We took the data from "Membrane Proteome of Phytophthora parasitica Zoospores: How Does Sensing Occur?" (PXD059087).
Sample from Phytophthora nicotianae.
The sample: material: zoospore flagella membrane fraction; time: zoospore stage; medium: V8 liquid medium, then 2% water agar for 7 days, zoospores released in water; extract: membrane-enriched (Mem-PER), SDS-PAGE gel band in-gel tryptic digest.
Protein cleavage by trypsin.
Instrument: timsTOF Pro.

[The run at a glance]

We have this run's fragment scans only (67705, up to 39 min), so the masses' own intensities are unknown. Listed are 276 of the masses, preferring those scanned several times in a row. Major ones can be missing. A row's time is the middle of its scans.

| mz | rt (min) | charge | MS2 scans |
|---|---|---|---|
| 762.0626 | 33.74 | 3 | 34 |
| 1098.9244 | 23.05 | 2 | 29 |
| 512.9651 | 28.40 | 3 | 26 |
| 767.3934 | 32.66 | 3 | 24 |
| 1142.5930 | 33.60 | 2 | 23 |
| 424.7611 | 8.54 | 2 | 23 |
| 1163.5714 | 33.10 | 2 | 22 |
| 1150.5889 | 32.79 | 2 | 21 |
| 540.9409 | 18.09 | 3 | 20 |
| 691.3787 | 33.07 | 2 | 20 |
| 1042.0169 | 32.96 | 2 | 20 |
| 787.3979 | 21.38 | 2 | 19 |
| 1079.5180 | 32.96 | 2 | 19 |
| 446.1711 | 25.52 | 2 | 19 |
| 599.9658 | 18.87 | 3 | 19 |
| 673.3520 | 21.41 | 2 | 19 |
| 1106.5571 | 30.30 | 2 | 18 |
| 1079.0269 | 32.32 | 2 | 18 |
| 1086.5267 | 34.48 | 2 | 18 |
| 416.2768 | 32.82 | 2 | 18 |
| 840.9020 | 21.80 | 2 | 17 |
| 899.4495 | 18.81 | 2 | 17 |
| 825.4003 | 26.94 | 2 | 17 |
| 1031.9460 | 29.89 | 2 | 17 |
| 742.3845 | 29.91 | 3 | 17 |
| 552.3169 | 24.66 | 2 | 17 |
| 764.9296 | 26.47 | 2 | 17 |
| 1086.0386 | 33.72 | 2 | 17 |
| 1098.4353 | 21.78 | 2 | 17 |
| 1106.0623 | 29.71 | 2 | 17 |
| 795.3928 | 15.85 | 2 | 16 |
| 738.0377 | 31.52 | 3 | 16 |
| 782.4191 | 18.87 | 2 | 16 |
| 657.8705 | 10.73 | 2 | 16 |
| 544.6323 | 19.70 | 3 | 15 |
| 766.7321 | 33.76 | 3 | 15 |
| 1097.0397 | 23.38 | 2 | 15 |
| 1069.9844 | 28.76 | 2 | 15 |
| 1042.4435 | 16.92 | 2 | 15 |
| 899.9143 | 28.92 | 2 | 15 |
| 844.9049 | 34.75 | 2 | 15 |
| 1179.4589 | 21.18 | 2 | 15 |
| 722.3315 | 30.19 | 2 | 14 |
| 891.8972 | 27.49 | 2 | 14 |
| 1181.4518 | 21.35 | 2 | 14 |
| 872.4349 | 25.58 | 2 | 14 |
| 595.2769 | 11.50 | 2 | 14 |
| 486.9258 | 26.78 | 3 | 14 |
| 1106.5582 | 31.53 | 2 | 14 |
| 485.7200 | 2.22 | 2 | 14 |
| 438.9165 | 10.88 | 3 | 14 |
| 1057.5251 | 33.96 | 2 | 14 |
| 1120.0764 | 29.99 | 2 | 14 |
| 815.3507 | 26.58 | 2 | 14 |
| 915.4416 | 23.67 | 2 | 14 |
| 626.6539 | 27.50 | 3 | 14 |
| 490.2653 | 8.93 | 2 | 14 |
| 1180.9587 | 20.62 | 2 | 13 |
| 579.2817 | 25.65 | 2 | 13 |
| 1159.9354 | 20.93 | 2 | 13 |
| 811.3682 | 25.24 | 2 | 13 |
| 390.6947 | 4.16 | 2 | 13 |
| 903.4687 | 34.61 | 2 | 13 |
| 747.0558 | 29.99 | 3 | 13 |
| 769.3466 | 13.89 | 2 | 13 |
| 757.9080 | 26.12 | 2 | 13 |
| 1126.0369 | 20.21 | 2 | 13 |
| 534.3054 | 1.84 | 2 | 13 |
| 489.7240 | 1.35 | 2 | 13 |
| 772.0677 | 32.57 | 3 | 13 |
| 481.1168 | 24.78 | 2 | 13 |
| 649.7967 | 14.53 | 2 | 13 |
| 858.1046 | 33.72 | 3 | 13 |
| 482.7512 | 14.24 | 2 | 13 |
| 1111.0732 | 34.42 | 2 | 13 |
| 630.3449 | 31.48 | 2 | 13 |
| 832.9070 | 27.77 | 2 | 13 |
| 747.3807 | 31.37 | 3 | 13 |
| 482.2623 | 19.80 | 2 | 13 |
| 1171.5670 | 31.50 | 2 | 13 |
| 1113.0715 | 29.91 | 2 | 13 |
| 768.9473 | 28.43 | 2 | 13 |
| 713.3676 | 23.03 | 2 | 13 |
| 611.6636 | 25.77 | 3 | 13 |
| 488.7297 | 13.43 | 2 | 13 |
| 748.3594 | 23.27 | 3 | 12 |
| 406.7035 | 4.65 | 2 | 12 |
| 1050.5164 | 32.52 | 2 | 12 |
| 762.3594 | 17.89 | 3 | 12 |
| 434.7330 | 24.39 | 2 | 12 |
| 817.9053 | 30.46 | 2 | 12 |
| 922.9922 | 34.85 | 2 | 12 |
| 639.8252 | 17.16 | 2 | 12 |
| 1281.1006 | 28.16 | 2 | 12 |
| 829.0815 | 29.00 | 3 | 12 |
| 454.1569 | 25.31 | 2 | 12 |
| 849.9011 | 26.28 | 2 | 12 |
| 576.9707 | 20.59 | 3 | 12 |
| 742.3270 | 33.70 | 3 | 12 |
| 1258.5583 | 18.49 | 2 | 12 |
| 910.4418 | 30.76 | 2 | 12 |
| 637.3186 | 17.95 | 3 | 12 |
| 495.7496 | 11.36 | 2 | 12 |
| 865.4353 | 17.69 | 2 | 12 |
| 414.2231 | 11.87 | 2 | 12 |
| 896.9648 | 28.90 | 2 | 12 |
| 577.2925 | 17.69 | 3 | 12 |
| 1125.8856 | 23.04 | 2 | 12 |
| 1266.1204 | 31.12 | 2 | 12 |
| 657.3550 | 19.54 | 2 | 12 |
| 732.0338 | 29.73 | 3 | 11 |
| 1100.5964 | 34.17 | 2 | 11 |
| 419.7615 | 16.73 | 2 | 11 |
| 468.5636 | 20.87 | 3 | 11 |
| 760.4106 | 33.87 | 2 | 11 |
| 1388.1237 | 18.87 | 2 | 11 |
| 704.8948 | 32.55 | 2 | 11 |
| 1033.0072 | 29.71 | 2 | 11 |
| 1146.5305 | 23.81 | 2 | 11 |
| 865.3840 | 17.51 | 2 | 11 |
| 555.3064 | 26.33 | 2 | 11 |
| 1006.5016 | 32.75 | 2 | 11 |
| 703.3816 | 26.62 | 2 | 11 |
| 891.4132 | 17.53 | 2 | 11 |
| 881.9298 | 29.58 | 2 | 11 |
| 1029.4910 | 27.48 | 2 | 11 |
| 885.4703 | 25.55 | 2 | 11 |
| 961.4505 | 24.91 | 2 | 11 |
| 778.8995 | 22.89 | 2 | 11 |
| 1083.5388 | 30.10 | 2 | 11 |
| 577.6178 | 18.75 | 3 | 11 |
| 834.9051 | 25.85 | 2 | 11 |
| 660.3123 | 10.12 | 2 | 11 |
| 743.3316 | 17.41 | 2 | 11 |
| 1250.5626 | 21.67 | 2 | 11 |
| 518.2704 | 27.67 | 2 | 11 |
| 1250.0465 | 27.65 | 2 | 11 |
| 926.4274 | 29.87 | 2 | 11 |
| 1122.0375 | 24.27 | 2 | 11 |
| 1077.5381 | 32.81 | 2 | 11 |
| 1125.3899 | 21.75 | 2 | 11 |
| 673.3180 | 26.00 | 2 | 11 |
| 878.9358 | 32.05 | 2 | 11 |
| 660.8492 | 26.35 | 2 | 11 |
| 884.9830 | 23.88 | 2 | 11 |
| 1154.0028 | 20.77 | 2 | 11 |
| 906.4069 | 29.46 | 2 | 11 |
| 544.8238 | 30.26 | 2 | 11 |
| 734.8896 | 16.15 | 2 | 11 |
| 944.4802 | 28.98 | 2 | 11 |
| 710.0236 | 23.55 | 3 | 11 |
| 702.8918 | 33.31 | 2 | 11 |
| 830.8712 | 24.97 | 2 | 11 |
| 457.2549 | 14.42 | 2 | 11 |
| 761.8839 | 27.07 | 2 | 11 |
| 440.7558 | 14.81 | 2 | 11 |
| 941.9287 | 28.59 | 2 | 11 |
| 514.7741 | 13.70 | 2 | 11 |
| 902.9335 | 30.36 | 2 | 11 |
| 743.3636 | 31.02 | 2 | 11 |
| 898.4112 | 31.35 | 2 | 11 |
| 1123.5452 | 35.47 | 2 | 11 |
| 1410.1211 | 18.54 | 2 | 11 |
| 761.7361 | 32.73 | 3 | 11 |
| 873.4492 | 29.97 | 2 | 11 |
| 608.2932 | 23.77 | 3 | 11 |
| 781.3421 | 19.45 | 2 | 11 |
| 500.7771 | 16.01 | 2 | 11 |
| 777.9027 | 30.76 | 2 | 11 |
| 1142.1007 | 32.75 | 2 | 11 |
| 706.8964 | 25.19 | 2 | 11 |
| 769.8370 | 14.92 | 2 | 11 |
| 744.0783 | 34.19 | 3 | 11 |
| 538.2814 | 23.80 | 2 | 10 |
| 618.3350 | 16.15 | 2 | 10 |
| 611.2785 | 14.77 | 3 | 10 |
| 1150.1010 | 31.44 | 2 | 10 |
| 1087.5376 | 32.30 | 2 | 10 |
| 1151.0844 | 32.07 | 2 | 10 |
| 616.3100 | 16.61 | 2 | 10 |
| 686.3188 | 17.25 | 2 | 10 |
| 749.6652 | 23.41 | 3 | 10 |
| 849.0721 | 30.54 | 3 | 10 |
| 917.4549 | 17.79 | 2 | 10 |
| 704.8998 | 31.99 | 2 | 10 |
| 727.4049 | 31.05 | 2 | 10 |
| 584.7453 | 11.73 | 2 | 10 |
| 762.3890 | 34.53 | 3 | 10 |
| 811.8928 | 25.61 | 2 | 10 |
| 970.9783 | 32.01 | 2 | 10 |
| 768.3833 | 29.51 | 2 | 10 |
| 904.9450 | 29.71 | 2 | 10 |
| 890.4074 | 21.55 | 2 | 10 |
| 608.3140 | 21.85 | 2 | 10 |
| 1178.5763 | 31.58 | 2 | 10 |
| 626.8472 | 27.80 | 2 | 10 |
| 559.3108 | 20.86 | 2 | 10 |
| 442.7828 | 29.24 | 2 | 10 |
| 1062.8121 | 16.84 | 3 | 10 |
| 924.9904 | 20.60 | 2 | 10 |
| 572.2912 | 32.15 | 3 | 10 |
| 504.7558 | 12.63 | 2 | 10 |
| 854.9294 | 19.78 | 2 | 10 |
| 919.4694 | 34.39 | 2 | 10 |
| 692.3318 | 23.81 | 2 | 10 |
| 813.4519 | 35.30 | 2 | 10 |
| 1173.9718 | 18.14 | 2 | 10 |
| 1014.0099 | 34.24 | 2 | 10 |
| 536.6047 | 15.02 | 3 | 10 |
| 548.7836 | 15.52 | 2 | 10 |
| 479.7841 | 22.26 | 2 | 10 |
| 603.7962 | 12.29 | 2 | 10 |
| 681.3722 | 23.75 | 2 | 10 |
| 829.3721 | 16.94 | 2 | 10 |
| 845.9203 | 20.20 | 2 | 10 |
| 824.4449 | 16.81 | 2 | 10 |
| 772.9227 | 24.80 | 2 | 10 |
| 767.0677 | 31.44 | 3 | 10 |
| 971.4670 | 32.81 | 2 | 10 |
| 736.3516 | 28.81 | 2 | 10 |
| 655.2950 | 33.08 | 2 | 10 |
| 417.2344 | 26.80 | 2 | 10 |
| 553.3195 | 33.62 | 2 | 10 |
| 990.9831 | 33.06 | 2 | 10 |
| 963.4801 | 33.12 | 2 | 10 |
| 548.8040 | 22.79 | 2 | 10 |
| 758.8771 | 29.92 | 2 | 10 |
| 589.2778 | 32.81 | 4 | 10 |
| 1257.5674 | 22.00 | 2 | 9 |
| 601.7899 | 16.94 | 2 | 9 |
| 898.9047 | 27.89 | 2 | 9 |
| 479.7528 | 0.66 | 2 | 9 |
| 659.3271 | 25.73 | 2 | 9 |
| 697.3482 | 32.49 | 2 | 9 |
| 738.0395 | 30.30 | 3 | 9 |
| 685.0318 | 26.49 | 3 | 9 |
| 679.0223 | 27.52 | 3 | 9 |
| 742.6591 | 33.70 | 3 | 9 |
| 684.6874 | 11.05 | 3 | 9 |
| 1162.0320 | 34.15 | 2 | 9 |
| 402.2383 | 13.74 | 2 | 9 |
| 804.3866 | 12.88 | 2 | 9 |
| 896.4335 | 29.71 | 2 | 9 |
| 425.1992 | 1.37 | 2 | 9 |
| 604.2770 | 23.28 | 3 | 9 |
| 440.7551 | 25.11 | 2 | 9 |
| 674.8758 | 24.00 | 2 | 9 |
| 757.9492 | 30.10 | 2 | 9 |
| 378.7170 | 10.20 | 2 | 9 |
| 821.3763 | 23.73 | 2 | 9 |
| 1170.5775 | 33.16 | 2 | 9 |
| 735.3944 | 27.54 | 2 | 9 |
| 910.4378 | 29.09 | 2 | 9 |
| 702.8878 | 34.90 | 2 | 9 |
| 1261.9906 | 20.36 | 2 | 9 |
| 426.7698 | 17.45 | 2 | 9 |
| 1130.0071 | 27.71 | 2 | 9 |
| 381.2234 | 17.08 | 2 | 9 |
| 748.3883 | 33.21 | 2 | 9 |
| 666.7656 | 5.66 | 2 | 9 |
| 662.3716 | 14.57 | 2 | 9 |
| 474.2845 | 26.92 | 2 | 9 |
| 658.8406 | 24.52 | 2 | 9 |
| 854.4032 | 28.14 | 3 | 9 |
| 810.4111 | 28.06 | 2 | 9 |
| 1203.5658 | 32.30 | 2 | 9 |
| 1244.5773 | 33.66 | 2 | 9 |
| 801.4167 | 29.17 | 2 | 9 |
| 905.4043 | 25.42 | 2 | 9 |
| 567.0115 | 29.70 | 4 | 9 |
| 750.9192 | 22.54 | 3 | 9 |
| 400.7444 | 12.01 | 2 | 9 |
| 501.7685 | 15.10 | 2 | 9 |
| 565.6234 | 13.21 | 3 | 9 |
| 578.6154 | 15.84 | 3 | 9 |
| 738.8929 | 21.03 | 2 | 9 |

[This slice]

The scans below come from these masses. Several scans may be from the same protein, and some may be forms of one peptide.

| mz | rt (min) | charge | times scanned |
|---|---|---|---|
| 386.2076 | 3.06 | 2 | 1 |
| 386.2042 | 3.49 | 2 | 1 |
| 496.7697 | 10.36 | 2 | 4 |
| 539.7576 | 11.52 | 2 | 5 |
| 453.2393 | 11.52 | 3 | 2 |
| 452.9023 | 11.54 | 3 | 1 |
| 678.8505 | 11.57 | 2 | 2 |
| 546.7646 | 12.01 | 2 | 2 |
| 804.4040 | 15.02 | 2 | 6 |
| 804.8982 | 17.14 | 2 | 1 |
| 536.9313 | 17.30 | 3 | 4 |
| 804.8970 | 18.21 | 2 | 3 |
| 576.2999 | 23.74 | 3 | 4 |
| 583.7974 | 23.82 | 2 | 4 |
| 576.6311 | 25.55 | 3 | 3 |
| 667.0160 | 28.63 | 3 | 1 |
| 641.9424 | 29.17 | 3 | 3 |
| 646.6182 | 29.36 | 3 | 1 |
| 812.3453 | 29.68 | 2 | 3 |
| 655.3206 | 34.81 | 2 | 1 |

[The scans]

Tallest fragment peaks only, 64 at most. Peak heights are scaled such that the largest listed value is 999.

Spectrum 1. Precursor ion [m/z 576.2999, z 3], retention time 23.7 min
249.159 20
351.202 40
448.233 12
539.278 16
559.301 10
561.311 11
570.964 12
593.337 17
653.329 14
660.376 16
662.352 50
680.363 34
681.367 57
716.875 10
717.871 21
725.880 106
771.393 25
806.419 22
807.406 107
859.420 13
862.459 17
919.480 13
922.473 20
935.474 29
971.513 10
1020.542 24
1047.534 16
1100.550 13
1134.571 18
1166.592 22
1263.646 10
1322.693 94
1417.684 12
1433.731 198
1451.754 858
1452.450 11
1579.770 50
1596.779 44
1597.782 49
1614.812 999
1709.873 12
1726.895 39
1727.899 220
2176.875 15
Annotated peaks: y3 = 351.202; y5 = 593.337; y6 = 680.363; y9 = 922.473; y11 = 1166.592; y12 = 1322.693; y13²⁺ = 725.880; y14²⁺ = 807.406; b4 = 561.311; b7 = 862.459; b8 = 919.480; b9 = 1047.534; b10 = 1134.571; y6-H2O = 662.352; y12-NH3²⁺ = 653.329; y13-NH3 = 1433.731; y13-H2O²⁺ = 716.875; y14-NH3 = 1596.779; a2 = 249.159; parent = 1726.895; YQR internal = 448.233; y14-NH3 isotope = 1597.782
Suggested sequence: IYQRPFGGQSLEFGK (confidence 99%)

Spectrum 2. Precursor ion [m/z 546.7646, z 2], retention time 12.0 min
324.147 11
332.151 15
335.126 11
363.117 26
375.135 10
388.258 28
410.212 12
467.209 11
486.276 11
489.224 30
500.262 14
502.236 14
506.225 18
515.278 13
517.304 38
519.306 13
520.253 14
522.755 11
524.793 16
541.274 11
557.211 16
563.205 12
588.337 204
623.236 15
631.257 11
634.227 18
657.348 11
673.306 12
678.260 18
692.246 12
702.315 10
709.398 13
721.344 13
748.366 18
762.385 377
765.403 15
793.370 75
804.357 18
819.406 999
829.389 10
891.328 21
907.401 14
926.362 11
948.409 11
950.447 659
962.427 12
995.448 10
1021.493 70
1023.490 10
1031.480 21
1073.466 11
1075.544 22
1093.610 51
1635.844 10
Annotated peaks: y4 = 388.258; y5 = 517.304; y6 = 588.337; y7 = 762.385; y8 = 819.406; y8²⁺ = 410.212; y9 = 950.447; y10 = 1021.493; y9-NH3²⁺ = 467.209; y10-H2O²⁺ = 502.236; MGC(+71.04) internal = 363.117; C(+71.04)AE internal = 375.135
Suggested sequence: AAMGC(+71.04)AEAGLK (confidence 75%) / something else (confidence 25%)

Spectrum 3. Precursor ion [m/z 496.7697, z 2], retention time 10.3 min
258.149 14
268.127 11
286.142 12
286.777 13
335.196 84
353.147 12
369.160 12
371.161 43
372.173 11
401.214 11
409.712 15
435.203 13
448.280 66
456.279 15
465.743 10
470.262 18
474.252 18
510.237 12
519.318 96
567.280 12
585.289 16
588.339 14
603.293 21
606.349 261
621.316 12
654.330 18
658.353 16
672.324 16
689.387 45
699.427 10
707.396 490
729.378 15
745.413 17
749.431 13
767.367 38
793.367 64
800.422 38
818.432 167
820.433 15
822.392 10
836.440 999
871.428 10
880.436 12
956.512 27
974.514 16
Annotated peaks: y3 = 335.196; y4 = 448.280; y5 = 519.318; y6 = 606.349; y7 = 707.396; y8 = 836.440; b3 = 286.142; b7 = 658.353; y6-H2O = 588.339; y7-H2O = 689.387; y8-H2O = 818.432; y8-H2O²⁺ = 409.712; b3-H2O = 268.127; a3 = 258.149
Suggested sequence: GVETSALTSK (confidence 99%)

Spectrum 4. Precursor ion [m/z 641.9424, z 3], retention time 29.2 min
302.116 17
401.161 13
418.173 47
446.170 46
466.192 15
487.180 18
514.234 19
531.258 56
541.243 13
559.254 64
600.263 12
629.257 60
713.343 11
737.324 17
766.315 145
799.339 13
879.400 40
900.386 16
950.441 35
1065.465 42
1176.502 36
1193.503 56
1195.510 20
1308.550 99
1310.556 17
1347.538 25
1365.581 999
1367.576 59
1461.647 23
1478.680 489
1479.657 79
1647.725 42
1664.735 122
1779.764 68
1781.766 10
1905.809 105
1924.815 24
Annotated peaks: y3 = 466.192; y4 = 629.257; y5 = 766.315; y6 = 879.400; y7 = 950.441; y8 = 1065.465; y10 = 1308.550; y11 = 1365.581; y13 = 1664.735; y14 = 1779.764; b4 = 446.170; b5 = 559.254; y9-NH3 = 1176.502; y13-NH3 = 1647.725; b5-H2O = 541.243; a4 = 418.173; a5 = 531.258; DW internal = 302.116
Suggested sequence: GSDWLGDQDAIHYMC(+57.02)R (confidence 99%)

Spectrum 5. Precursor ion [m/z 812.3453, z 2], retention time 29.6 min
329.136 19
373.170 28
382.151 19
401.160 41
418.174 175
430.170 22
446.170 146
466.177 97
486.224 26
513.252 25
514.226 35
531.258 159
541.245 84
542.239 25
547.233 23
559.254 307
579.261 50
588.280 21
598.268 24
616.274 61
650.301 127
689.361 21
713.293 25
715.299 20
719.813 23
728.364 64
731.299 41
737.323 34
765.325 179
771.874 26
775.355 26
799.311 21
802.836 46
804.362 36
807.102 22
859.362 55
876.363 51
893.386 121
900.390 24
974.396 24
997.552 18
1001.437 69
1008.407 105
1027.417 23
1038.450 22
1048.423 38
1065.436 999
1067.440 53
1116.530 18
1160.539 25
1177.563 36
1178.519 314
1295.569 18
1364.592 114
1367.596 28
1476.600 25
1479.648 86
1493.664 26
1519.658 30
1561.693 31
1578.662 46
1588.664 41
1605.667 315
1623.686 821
Compared with scan 4, this peptide measures about 300.13 Da lighter. The peaks in common include that scan's b4 and b5. Moved by the same mass: scan 4's y5 to 466.177 (y3 here), y6 to 579.261 (y4 here), y7 to 650.301 (y5 here), y8 to 765.325 (y6 here), y10 to 1008.407 (y8 here).
Annotated peaks: y3 = 466.177; y4 = 579.261; y5 = 650.301; y6 = 765.325; y7 = 893.386; y8 = 1008.407; y9 = 1065.436; y10 = 1178.519; y11 = 1364.592; b4 = 446.170; b5 = 559.254; b6 = 616.274; b7 = 731.299; b8 = 859.362; b9 = 974.396; b12 = 1295.569; y7-NH3 = 876.363; y9-CH4SO = 1001.437; b5-H2O = 541.245; b6-H2O = 598.268; b7-H2O = 713.293; b10-H2O = 1027.417; a4 = 418.174; a5 = 531.258; a6 = 588.280; parent = 1623.686
Suggested sequence: GSDWLGDQDAIHYM(+15.99) (confidence 98%)

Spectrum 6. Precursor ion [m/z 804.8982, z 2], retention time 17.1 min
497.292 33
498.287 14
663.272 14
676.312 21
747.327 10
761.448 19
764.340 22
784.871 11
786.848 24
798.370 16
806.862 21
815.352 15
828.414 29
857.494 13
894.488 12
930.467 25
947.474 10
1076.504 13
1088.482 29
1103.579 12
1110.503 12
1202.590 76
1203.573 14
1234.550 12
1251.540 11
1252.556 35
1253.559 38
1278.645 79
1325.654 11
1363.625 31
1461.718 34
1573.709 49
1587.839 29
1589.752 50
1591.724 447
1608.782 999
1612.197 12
Annotated peaks: nothing assigned
Suggested sequence: unknown

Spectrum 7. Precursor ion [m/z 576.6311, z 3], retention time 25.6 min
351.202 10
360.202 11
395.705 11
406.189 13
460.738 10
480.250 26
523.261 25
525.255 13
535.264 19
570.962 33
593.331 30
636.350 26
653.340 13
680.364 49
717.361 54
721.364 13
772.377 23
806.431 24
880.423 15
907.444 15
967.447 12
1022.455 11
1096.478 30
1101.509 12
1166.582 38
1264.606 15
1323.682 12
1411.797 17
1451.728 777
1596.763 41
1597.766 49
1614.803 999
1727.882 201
Relative to scan 1, the neutral mass is about 0.99 Da heavier. Recurring here: that scan's y3, y5, y6 and y11.
Annotated peaks: y3 = 351.202; y4 = 480.250; y5 = 593.331; y6 = 680.364; y10²⁺ = 535.264; y11 = 1166.582; y13 = 1451.728; y14 = 1614.803; b6 = 806.431; b8²⁺ = 460.738; y7-H2O²⁺ = 395.705; y12-NH3²⁺ = 653.340; y13-H2O²⁺ = 717.361; y14-H2O = 1596.763; y14-NH3 = 1597.766; parent-NH3³⁺ = 570.962; parent = 1727.882
Suggested sequence: IYQ(+0.98)RPFGGQSLEFGK (confidence 85%) / something else (confidence 15%)

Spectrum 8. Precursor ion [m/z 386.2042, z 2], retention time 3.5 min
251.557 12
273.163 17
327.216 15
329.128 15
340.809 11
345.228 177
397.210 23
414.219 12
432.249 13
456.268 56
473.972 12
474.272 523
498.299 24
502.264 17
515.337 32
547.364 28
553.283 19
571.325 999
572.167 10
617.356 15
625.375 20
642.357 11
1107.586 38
Annotated peaks: y3 = 345.228; y4 = 474.272; y5 = 571.325; y6 = 642.357; y3-H2O = 327.216; PEAV internal = 397.210
Suggested sequence: EAPEAVR (confidence 85%) / something else (confidence 15%)

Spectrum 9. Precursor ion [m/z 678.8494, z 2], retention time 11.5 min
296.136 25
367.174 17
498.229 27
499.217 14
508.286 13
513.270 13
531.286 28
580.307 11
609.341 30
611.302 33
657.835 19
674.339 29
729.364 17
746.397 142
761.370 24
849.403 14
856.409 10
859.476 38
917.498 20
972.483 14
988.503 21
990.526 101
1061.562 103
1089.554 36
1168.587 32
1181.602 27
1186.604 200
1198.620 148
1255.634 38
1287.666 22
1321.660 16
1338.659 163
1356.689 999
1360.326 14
Annotated peaks: y4 = 508.286; y5 = 609.341; y6 = 746.397; y7 = 859.476; y8 = 990.526; y9 = 1061.562; y9²⁺ = 531.286; y10 = 1198.620; y11 = 1255.634; b3 = 296.136; b4 = 367.174; b6 = 611.302; b8 = 849.403; y6-NH3 = 729.364; y10-NH3 = 1181.602; parent = 1356.689
Suggested sequence: TGHAMLHTLYGR (confidence 99%)

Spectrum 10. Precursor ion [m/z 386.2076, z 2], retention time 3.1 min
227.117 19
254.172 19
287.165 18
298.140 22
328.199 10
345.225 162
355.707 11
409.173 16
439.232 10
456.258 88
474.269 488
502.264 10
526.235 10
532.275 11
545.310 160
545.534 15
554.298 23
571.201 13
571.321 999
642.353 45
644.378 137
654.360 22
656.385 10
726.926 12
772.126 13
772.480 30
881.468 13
Same precursor as scan 8 and at about the same time. Shared peaks include scan 8's y3, y4, y5 and y6.
Annotated peaks: y3 = 345.225; y4 = 474.269; y5 = 571.321; y6 = 642.353; b3 = 298.140; y3-NH3 = 328.199; y4-H2O = 456.258; y5-NH3 = 554.298; b4-H2O = 409.173
Suggested sequence: EAPEAVR (confidence 85%) / something else (confidence 15%)

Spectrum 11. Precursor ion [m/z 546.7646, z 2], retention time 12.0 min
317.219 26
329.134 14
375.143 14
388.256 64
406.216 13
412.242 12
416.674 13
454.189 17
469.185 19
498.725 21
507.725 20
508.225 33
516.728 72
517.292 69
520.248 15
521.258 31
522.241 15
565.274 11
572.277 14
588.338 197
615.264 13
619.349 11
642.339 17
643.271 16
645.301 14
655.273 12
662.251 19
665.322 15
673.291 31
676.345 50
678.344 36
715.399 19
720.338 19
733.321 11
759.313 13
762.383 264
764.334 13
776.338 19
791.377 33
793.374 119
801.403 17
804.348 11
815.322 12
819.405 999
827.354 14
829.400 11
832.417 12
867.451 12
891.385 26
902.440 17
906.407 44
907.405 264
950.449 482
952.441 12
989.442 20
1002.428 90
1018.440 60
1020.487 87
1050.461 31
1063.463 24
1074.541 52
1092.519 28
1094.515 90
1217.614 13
Annotated peaks: y3 = 317.219; y4 = 388.256; y6 = 588.338; y7 = 762.383; y8 = 819.405; y9 = 950.449; b9-H2O = 815.322; parent = 1092.519
Suggested sequence: AAMGC(+71.04)AEAGLK (confidence 75%) / something else (confidence 25%)

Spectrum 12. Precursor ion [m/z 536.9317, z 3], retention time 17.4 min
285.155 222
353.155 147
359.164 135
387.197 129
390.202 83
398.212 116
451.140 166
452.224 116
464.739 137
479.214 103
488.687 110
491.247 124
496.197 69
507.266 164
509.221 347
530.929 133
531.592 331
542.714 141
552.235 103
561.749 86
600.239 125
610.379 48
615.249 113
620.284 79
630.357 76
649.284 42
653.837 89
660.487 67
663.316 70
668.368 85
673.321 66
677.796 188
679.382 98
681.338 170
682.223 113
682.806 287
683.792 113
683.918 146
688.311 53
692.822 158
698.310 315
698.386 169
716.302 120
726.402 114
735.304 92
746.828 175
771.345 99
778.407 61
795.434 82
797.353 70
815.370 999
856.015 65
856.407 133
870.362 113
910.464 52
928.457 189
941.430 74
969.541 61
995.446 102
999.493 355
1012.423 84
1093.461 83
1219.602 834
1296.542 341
Annotated peaks: y4 = 452.224; y7 = 681.338; b5 = 615.249; b6 = 716.302; b7 = 815.370; b8 = 928.457; b8²⁺ = 464.739; b9 = 999.493; y7-H2O = 663.316; b7-H2O = 797.353; b9-H2O²⁺ = 491.247; a6 = 688.311; parent-H2O³⁺ = 530.929; HTN internal = 353.155
Suggested sequence: FHTNN(+0.98)TVLATGGYGR (confidence 35%) / FHTN(+0.98)NTVLATGGYGR (confidence 25%) / something else (confidence 40%)
Same sequence; the site is what is uncertain.

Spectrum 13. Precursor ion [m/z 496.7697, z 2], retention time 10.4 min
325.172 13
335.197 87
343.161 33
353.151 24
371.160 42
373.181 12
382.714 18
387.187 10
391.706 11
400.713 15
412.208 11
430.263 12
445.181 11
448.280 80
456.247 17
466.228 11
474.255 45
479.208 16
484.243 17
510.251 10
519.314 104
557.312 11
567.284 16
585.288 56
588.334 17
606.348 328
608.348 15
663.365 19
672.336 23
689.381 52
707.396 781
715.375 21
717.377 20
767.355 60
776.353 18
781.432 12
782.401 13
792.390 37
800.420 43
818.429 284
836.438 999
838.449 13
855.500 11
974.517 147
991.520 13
Same precursor as scan 3 and at about the same time. Shared peaks include that scan's y3, y4, y5, y6, y7 and y8.
Annotated peaks: y3 = 335.197; y4 = 448.280; y5 = 519.314; y6 = 606.348; y7 = 707.396; y8 = 836.438; b4 = 387.187; y4-H2O = 430.263; y6-H2O = 588.334; y7-H2O = 689.381; y8-H2O = 818.429
Suggested sequence: GVETSALTSK (confidence 99%)

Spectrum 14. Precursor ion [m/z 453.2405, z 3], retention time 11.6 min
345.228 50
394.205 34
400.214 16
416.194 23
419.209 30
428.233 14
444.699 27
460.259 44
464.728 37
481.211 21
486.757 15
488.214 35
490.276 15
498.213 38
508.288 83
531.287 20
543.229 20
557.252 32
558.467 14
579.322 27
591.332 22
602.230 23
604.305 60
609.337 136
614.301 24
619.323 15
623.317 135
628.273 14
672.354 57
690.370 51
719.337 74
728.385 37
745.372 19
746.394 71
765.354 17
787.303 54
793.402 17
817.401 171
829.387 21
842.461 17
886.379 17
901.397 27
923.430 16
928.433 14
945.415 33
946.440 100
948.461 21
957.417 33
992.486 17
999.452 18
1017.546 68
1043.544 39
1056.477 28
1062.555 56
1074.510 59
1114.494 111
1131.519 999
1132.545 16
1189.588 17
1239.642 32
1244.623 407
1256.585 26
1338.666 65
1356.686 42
Annotated peaks: y4 = 508.288; y5 = 609.337; y6 = 746.394; y9²⁺ = 531.287; b5 = 498.213; y4-H2O = 490.276; y6-H2O = 728.385; y8-H2O²⁺ = 486.757; y9-H2O = 1043.544; y11-H2O²⁺ = 619.323; parent = 1356.686
Suggested sequence: TGHAMLHTLYGR at M+1 (confidence 80%) / something else (confidence 20%)

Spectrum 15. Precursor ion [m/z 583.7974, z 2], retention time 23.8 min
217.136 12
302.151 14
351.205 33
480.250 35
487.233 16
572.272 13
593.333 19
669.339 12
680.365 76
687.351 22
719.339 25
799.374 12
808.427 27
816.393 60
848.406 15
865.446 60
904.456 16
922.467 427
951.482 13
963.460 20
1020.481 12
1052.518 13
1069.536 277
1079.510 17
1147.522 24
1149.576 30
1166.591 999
Relative to scan 1, the neutral mass is about 560.30 Da lighter. Recurring here: scan 1's y3, y5, y6 and y9. Shifted by that mass: that scan's b9 to 487.233 (b5 here).
Annotated peaks: y3 = 351.205; y4 = 480.250; y5 = 593.333; y6 = 680.365; y7 = 808.427; y8 = 865.446; y9 = 922.467; y10 = 1069.536; b3 = 302.151; b5 = 487.233; b7 = 687.351; b8 = 816.393; b9 = 963.460; b10 = 1020.481; y9-H2O = 904.456; y10-NH3 = 1052.518; b7-H2O = 669.339; b8-NH3 = 799.374; a2 = 217.136; parent = 1166.591
Suggested sequence: PFGGQSLEFGK (confidence 99%)

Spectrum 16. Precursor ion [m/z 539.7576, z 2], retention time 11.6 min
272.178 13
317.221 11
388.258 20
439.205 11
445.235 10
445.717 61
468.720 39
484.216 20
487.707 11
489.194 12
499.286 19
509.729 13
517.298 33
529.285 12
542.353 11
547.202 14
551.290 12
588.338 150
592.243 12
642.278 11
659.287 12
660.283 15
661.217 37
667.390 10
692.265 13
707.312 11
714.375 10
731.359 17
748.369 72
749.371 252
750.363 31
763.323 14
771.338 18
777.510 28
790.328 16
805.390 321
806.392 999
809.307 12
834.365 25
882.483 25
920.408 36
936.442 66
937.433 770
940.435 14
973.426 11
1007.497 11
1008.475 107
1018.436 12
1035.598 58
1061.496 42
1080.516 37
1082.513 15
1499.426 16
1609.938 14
Annotated peaks: y3 = 317.221; y4 = 388.258; y5 = 517.298; y6 = 588.338; y7 = 748.369; y8 = 805.390; y9 = 936.442; y9²⁺ = 468.720; y5-H2O = 499.286
Suggested sequence: AAMGC(+57.02)AEAGLK (confidence 99%)

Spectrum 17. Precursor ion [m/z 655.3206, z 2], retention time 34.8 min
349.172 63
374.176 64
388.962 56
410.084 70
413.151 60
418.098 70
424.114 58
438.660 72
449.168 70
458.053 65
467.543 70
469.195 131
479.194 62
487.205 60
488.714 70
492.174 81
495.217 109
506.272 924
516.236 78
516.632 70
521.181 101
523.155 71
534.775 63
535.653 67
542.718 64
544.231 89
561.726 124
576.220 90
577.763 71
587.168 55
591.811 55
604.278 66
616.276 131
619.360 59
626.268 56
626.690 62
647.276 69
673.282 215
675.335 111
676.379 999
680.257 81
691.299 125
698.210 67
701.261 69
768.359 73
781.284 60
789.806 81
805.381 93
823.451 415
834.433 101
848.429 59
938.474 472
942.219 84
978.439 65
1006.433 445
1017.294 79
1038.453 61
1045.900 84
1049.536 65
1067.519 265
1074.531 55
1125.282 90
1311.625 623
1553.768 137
Annotated peaks: y4 = 506.272; y5 = 619.360; y6 = 676.379; y7 = 823.451; y8 = 938.474; y9 = 1067.519; b4 = 487.205; b6 = 691.299; b4-H2O = 469.195; b6-H2O = 673.282; EDFG internal = 449.168
Suggested sequence: ELEDFGLPFSR (confidence 90%)

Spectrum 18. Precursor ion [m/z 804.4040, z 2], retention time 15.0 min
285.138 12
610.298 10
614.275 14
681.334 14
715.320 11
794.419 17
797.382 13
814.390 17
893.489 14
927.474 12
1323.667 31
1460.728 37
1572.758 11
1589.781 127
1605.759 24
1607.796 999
Annotated peaks: y6 = 610.298; y7 = 681.334; y8 = 794.419; y9 = 893.489; y13 = 1323.667; y14 = 1460.728; b2 = 285.138; b5 = 614.275; b6 = 715.320; b7 = 814.390; b8 = 927.474; parent = 1607.796
Suggested sequence: FHTNNTVLATGGYGR (confidence 90%)

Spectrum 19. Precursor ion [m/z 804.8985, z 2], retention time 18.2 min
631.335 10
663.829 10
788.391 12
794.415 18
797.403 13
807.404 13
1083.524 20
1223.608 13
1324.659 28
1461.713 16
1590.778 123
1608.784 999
Annotated peaks: y8 = 794.415; y12 = 1223.608; y13 = 1324.659; y14 = 1461.713; b10-NH3 = 1083.524; parent = 1608.784
Suggested sequence: FHTN(+0.98)NTVLATGGYGR (confidence 50%) / FHTNN(+0.98)TVLATGGYGR (confidence 40%) / something else (confidence 10%)
Same sequence; the site is what is uncertain.

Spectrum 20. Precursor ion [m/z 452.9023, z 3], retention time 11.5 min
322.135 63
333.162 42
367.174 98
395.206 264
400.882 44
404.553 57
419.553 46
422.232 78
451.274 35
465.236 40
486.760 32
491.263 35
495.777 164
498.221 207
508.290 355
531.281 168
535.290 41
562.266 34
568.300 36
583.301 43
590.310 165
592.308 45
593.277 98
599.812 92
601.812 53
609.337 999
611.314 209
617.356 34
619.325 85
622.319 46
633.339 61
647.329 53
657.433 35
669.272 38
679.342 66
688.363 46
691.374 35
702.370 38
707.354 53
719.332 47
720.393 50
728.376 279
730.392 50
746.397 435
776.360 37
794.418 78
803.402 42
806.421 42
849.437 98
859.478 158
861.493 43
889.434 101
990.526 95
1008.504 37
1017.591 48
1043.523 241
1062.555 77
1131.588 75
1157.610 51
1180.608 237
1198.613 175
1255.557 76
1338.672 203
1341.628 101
The same neutral mass as scan 9, in a different charge state and at about the same time. Shared peaks include scan 9's b4, y4, y5, y6, y7, y8, y9²⁺ and y10.
Annotated peaks: y3 = 395.206; y4 = 508.290; y5 = 609.337; y6 = 746.397; y7 = 859.478; y8 = 990.526; y9²⁺ = 531.281; y10 = 1198.613; y10²⁺ = 599.812; b4 = 367.174; b5 = 498.221; y4-NH3 = 491.263; y5-NH3 = 592.308; y6-H2O = 728.376; y8-H2O²⁺ = 486.760; y10-H2O = 1180.608; y11-H2O²⁺ = 619.325
Suggested sequence: TGHAMLHTLYGR (confidence 99%)

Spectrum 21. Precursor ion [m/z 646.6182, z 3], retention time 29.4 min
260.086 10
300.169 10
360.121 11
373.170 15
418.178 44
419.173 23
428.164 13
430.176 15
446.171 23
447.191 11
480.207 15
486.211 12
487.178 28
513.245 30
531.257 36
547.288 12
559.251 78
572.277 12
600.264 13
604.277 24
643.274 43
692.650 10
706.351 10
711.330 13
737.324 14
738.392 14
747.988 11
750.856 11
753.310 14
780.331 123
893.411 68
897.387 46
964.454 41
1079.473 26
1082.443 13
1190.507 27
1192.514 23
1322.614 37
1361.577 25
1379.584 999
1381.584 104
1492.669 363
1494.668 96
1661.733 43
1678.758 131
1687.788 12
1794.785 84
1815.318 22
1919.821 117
Relative to scan 4, this peptide measures about 14.03 Da heavier. Recurring here: scan 4's b4 and b5. Shifted by that mass: scan 4's y3 to 480.207, y4 to 643.274, y5 to 780.331, y6 to 893.411, y7 to 964.454.
Annotated peaks: y3 = 480.207; y4 = 643.274; y5 = 780.331; y6 = 893.411; y7 = 964.454; y8 = 1079.473; y9²⁺ = 604.277; y11 = 1379.584; y12 = 1492.669; y13 = 1678.758; y14²⁺ = 897.387; b3 = 260.086; b4 = 446.171; b5 = 559.251; y9-NH3 = 1190.507; y11-H2O = 1361.577; y13-NH3 = 1661.733; b4-H2O = 428.164; a5 = 531.257; WL internal = 300.169
Suggested sequence: GSDWLGDQDAIHYMC(+57.02)R(+14.02) (confidence 85%) / something else (confidence 15%)

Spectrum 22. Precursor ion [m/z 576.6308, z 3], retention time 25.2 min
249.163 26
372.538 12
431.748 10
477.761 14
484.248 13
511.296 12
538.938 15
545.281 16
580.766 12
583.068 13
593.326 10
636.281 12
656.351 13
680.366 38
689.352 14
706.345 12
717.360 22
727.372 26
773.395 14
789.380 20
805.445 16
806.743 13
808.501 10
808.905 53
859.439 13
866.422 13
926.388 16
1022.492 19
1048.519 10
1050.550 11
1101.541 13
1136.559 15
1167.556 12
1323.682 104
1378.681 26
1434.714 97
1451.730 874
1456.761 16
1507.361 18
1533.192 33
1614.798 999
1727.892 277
The same precursor as scan 7 and at about the same time. A modification may sit on another residue here, which would move the fragments between the two sites. Shared peaks include scan 7's y5, y6, y13 and y14.
Annotated peaks: y5 = 593.326; y6 = 680.366; y8 = 866.422; y11 = 1167.556; y12 = 1323.682; y13 = 1451.730; y14 = 1614.798; y14³⁺ = 538.938; b6 = 805.445; b9 = 1048.519; b12²⁺ = 689.352; y13-NH3 = 1434.714; y13-H2O²⁺ = 717.360; a2 = 249.163; YQRP internal = 545.281
Suggested sequence: IYQRPFGGQ(+0.98)SLEFGK (confidence 95%)

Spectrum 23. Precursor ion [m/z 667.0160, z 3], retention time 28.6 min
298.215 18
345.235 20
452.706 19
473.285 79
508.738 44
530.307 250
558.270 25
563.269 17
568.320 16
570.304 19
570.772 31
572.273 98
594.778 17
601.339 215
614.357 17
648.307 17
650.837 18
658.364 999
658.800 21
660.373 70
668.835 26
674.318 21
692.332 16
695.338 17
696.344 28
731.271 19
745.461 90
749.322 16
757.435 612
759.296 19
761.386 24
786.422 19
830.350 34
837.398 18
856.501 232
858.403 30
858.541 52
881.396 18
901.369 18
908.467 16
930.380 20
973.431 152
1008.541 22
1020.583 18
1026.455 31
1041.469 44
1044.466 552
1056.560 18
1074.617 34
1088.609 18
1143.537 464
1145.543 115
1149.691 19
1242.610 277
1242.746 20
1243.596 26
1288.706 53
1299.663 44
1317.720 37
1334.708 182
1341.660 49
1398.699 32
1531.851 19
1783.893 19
Annotated peaks: y5 = 473.285; y6 = 530.307; y7 = 601.339; y8 = 658.364; y9 = 757.435; y10 = 856.501; b6 = 695.338; b7 = 858.403; b8 = 973.431; b9 = 1044.466; b10 = 1143.537; b10²⁺ = 572.273; b11 = 1242.610; b12 = 1341.660; b13 = 1398.699; b9-H2O = 1026.455; b10-H2O²⁺ = 563.269; VVV internal = 298.215
Suggested sequence: TIVDHEYDAVVVGAGGAGLR (confidence 99%)

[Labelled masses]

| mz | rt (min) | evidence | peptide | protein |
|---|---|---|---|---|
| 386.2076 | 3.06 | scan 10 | EAPEAVR | Succinate dehydrogenase [ubiquinone] flavoprotein subunit, mitochondrial (W2M498) |
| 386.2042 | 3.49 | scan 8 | EAPEAVR | Succinate dehydrogenase [ubiquinone] flavoprotein subunit, mitochondrial (W2M498) |
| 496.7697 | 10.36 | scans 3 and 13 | GVETSALTSK | Succinate dehydrogenase [ubiquinone] flavoprotein subunit, mitochondrial (W2M498) |
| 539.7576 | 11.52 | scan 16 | AAMGC(+57.02)AEAGLK | Succinate dehydrogenase [ubiquinone] flavoprotein subunit, mitochondrial (W2M498) |
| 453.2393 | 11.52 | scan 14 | TGHAMLHTLYGR at M+1 (uncertain) | Succinate dehydrogenase [ubiquinone] flavoprotein subunit, mitochondrial (W2M498), if the peptide is right |
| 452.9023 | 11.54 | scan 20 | TGHAMLHTLYGR | Succinate dehydrogenase [ubiquinone] flavoprotein subunit, mitochondrial (W2M498) |
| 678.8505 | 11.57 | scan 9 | TGHAMLHTLYGR | Succinate dehydrogenase [ubiquinone] flavoprotein subunit, mitochondrial (W2M498) |
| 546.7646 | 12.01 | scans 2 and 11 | AAMGC(+71.04)AEAGLK (uncertain) | Succinate dehydrogenase [ubiquinone] flavoprotein subunit, mitochondrial (W2M498), if the peptide is right |
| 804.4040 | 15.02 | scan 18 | FHTNNTVLATGGYGR | Succinate dehydrogenase [ubiquinone] flavoprotein subunit, mitochondrial (W2M498) |
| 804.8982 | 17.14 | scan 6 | unlabelled | - |
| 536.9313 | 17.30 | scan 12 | FHTNN(+0.98)TVLATGGYGR (only a guess) | Succinate dehydrogenase [ubiquinone] flavoprotein subunit, mitochondrial (W2M498), if the peptide is right |
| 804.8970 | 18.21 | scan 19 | FHTN(+0.98)NTVLATGGYGR (site uncertain) | Succinate dehydrogenase [ubiquinone] flavoprotein subunit, mitochondrial (W2M498) |
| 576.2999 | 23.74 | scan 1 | IYQRPFGGQSLEFGK | Succinate dehydrogenase [ubiquinone] flavoprotein subunit, mitochondrial (W2M498) |
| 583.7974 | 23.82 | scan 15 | PFGGQSLEFGK | Succinate dehydrogenase [ubiquinone] flavoprotein subunit, mitochondrial (W2M498) |
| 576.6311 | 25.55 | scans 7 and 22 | IYQRPFGGQ(+0.98)SLEFGK | Succinate dehydrogenase [ubiquinone] flavoprotein subunit, mitochondrial (W2M498) |
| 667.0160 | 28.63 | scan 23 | TIVDHEYDAVVVGAGGAGLR | Succinate dehydrogenase [ubiquinone] flavoprotein subunit, mitochondrial (W2M498) |
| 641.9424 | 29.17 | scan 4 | GSDWLGDQDAIHYMC(+57.02)R | Succinate dehydrogenase [ubiquinone] flavoprotein subunit, mitochondrial (W2M498) |
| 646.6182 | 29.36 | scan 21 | GSDWLGDQDAIHYMC(+57.02)R(+14.02) | Succinate dehydrogenase [ubiquinone] flavoprotein subunit, mitochondrial (W2M498) |
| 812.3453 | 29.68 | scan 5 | GSDWLGDQDAIHYM(+15.99) | Succinate dehydrogenase [ubiquinone] flavoprotein subunit, mitochondrial (W2M498) |
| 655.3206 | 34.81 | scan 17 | ELEDFGLPFSR | Succinate dehydrogenase [ubiquinone] flavoprotein subunit, mitochondrial (W2M498) |

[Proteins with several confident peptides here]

- Scans 1, 3, 4, 5, 7, 8, 9, 10, 13, 15, 16, 17, 18, 19, 20, 21, 22 and 23: 11 peptides of Succinate dehydrogenase [ubiquinone] flavoprotein subunit, mitochondrial (L917_00156, W2M498). These scans cover residues 34-43, 45-75, 118-151, 157-171, 185-196 and 237-251 of its 645 residues. Scans 2, 11, 12 and 14 may belong here too.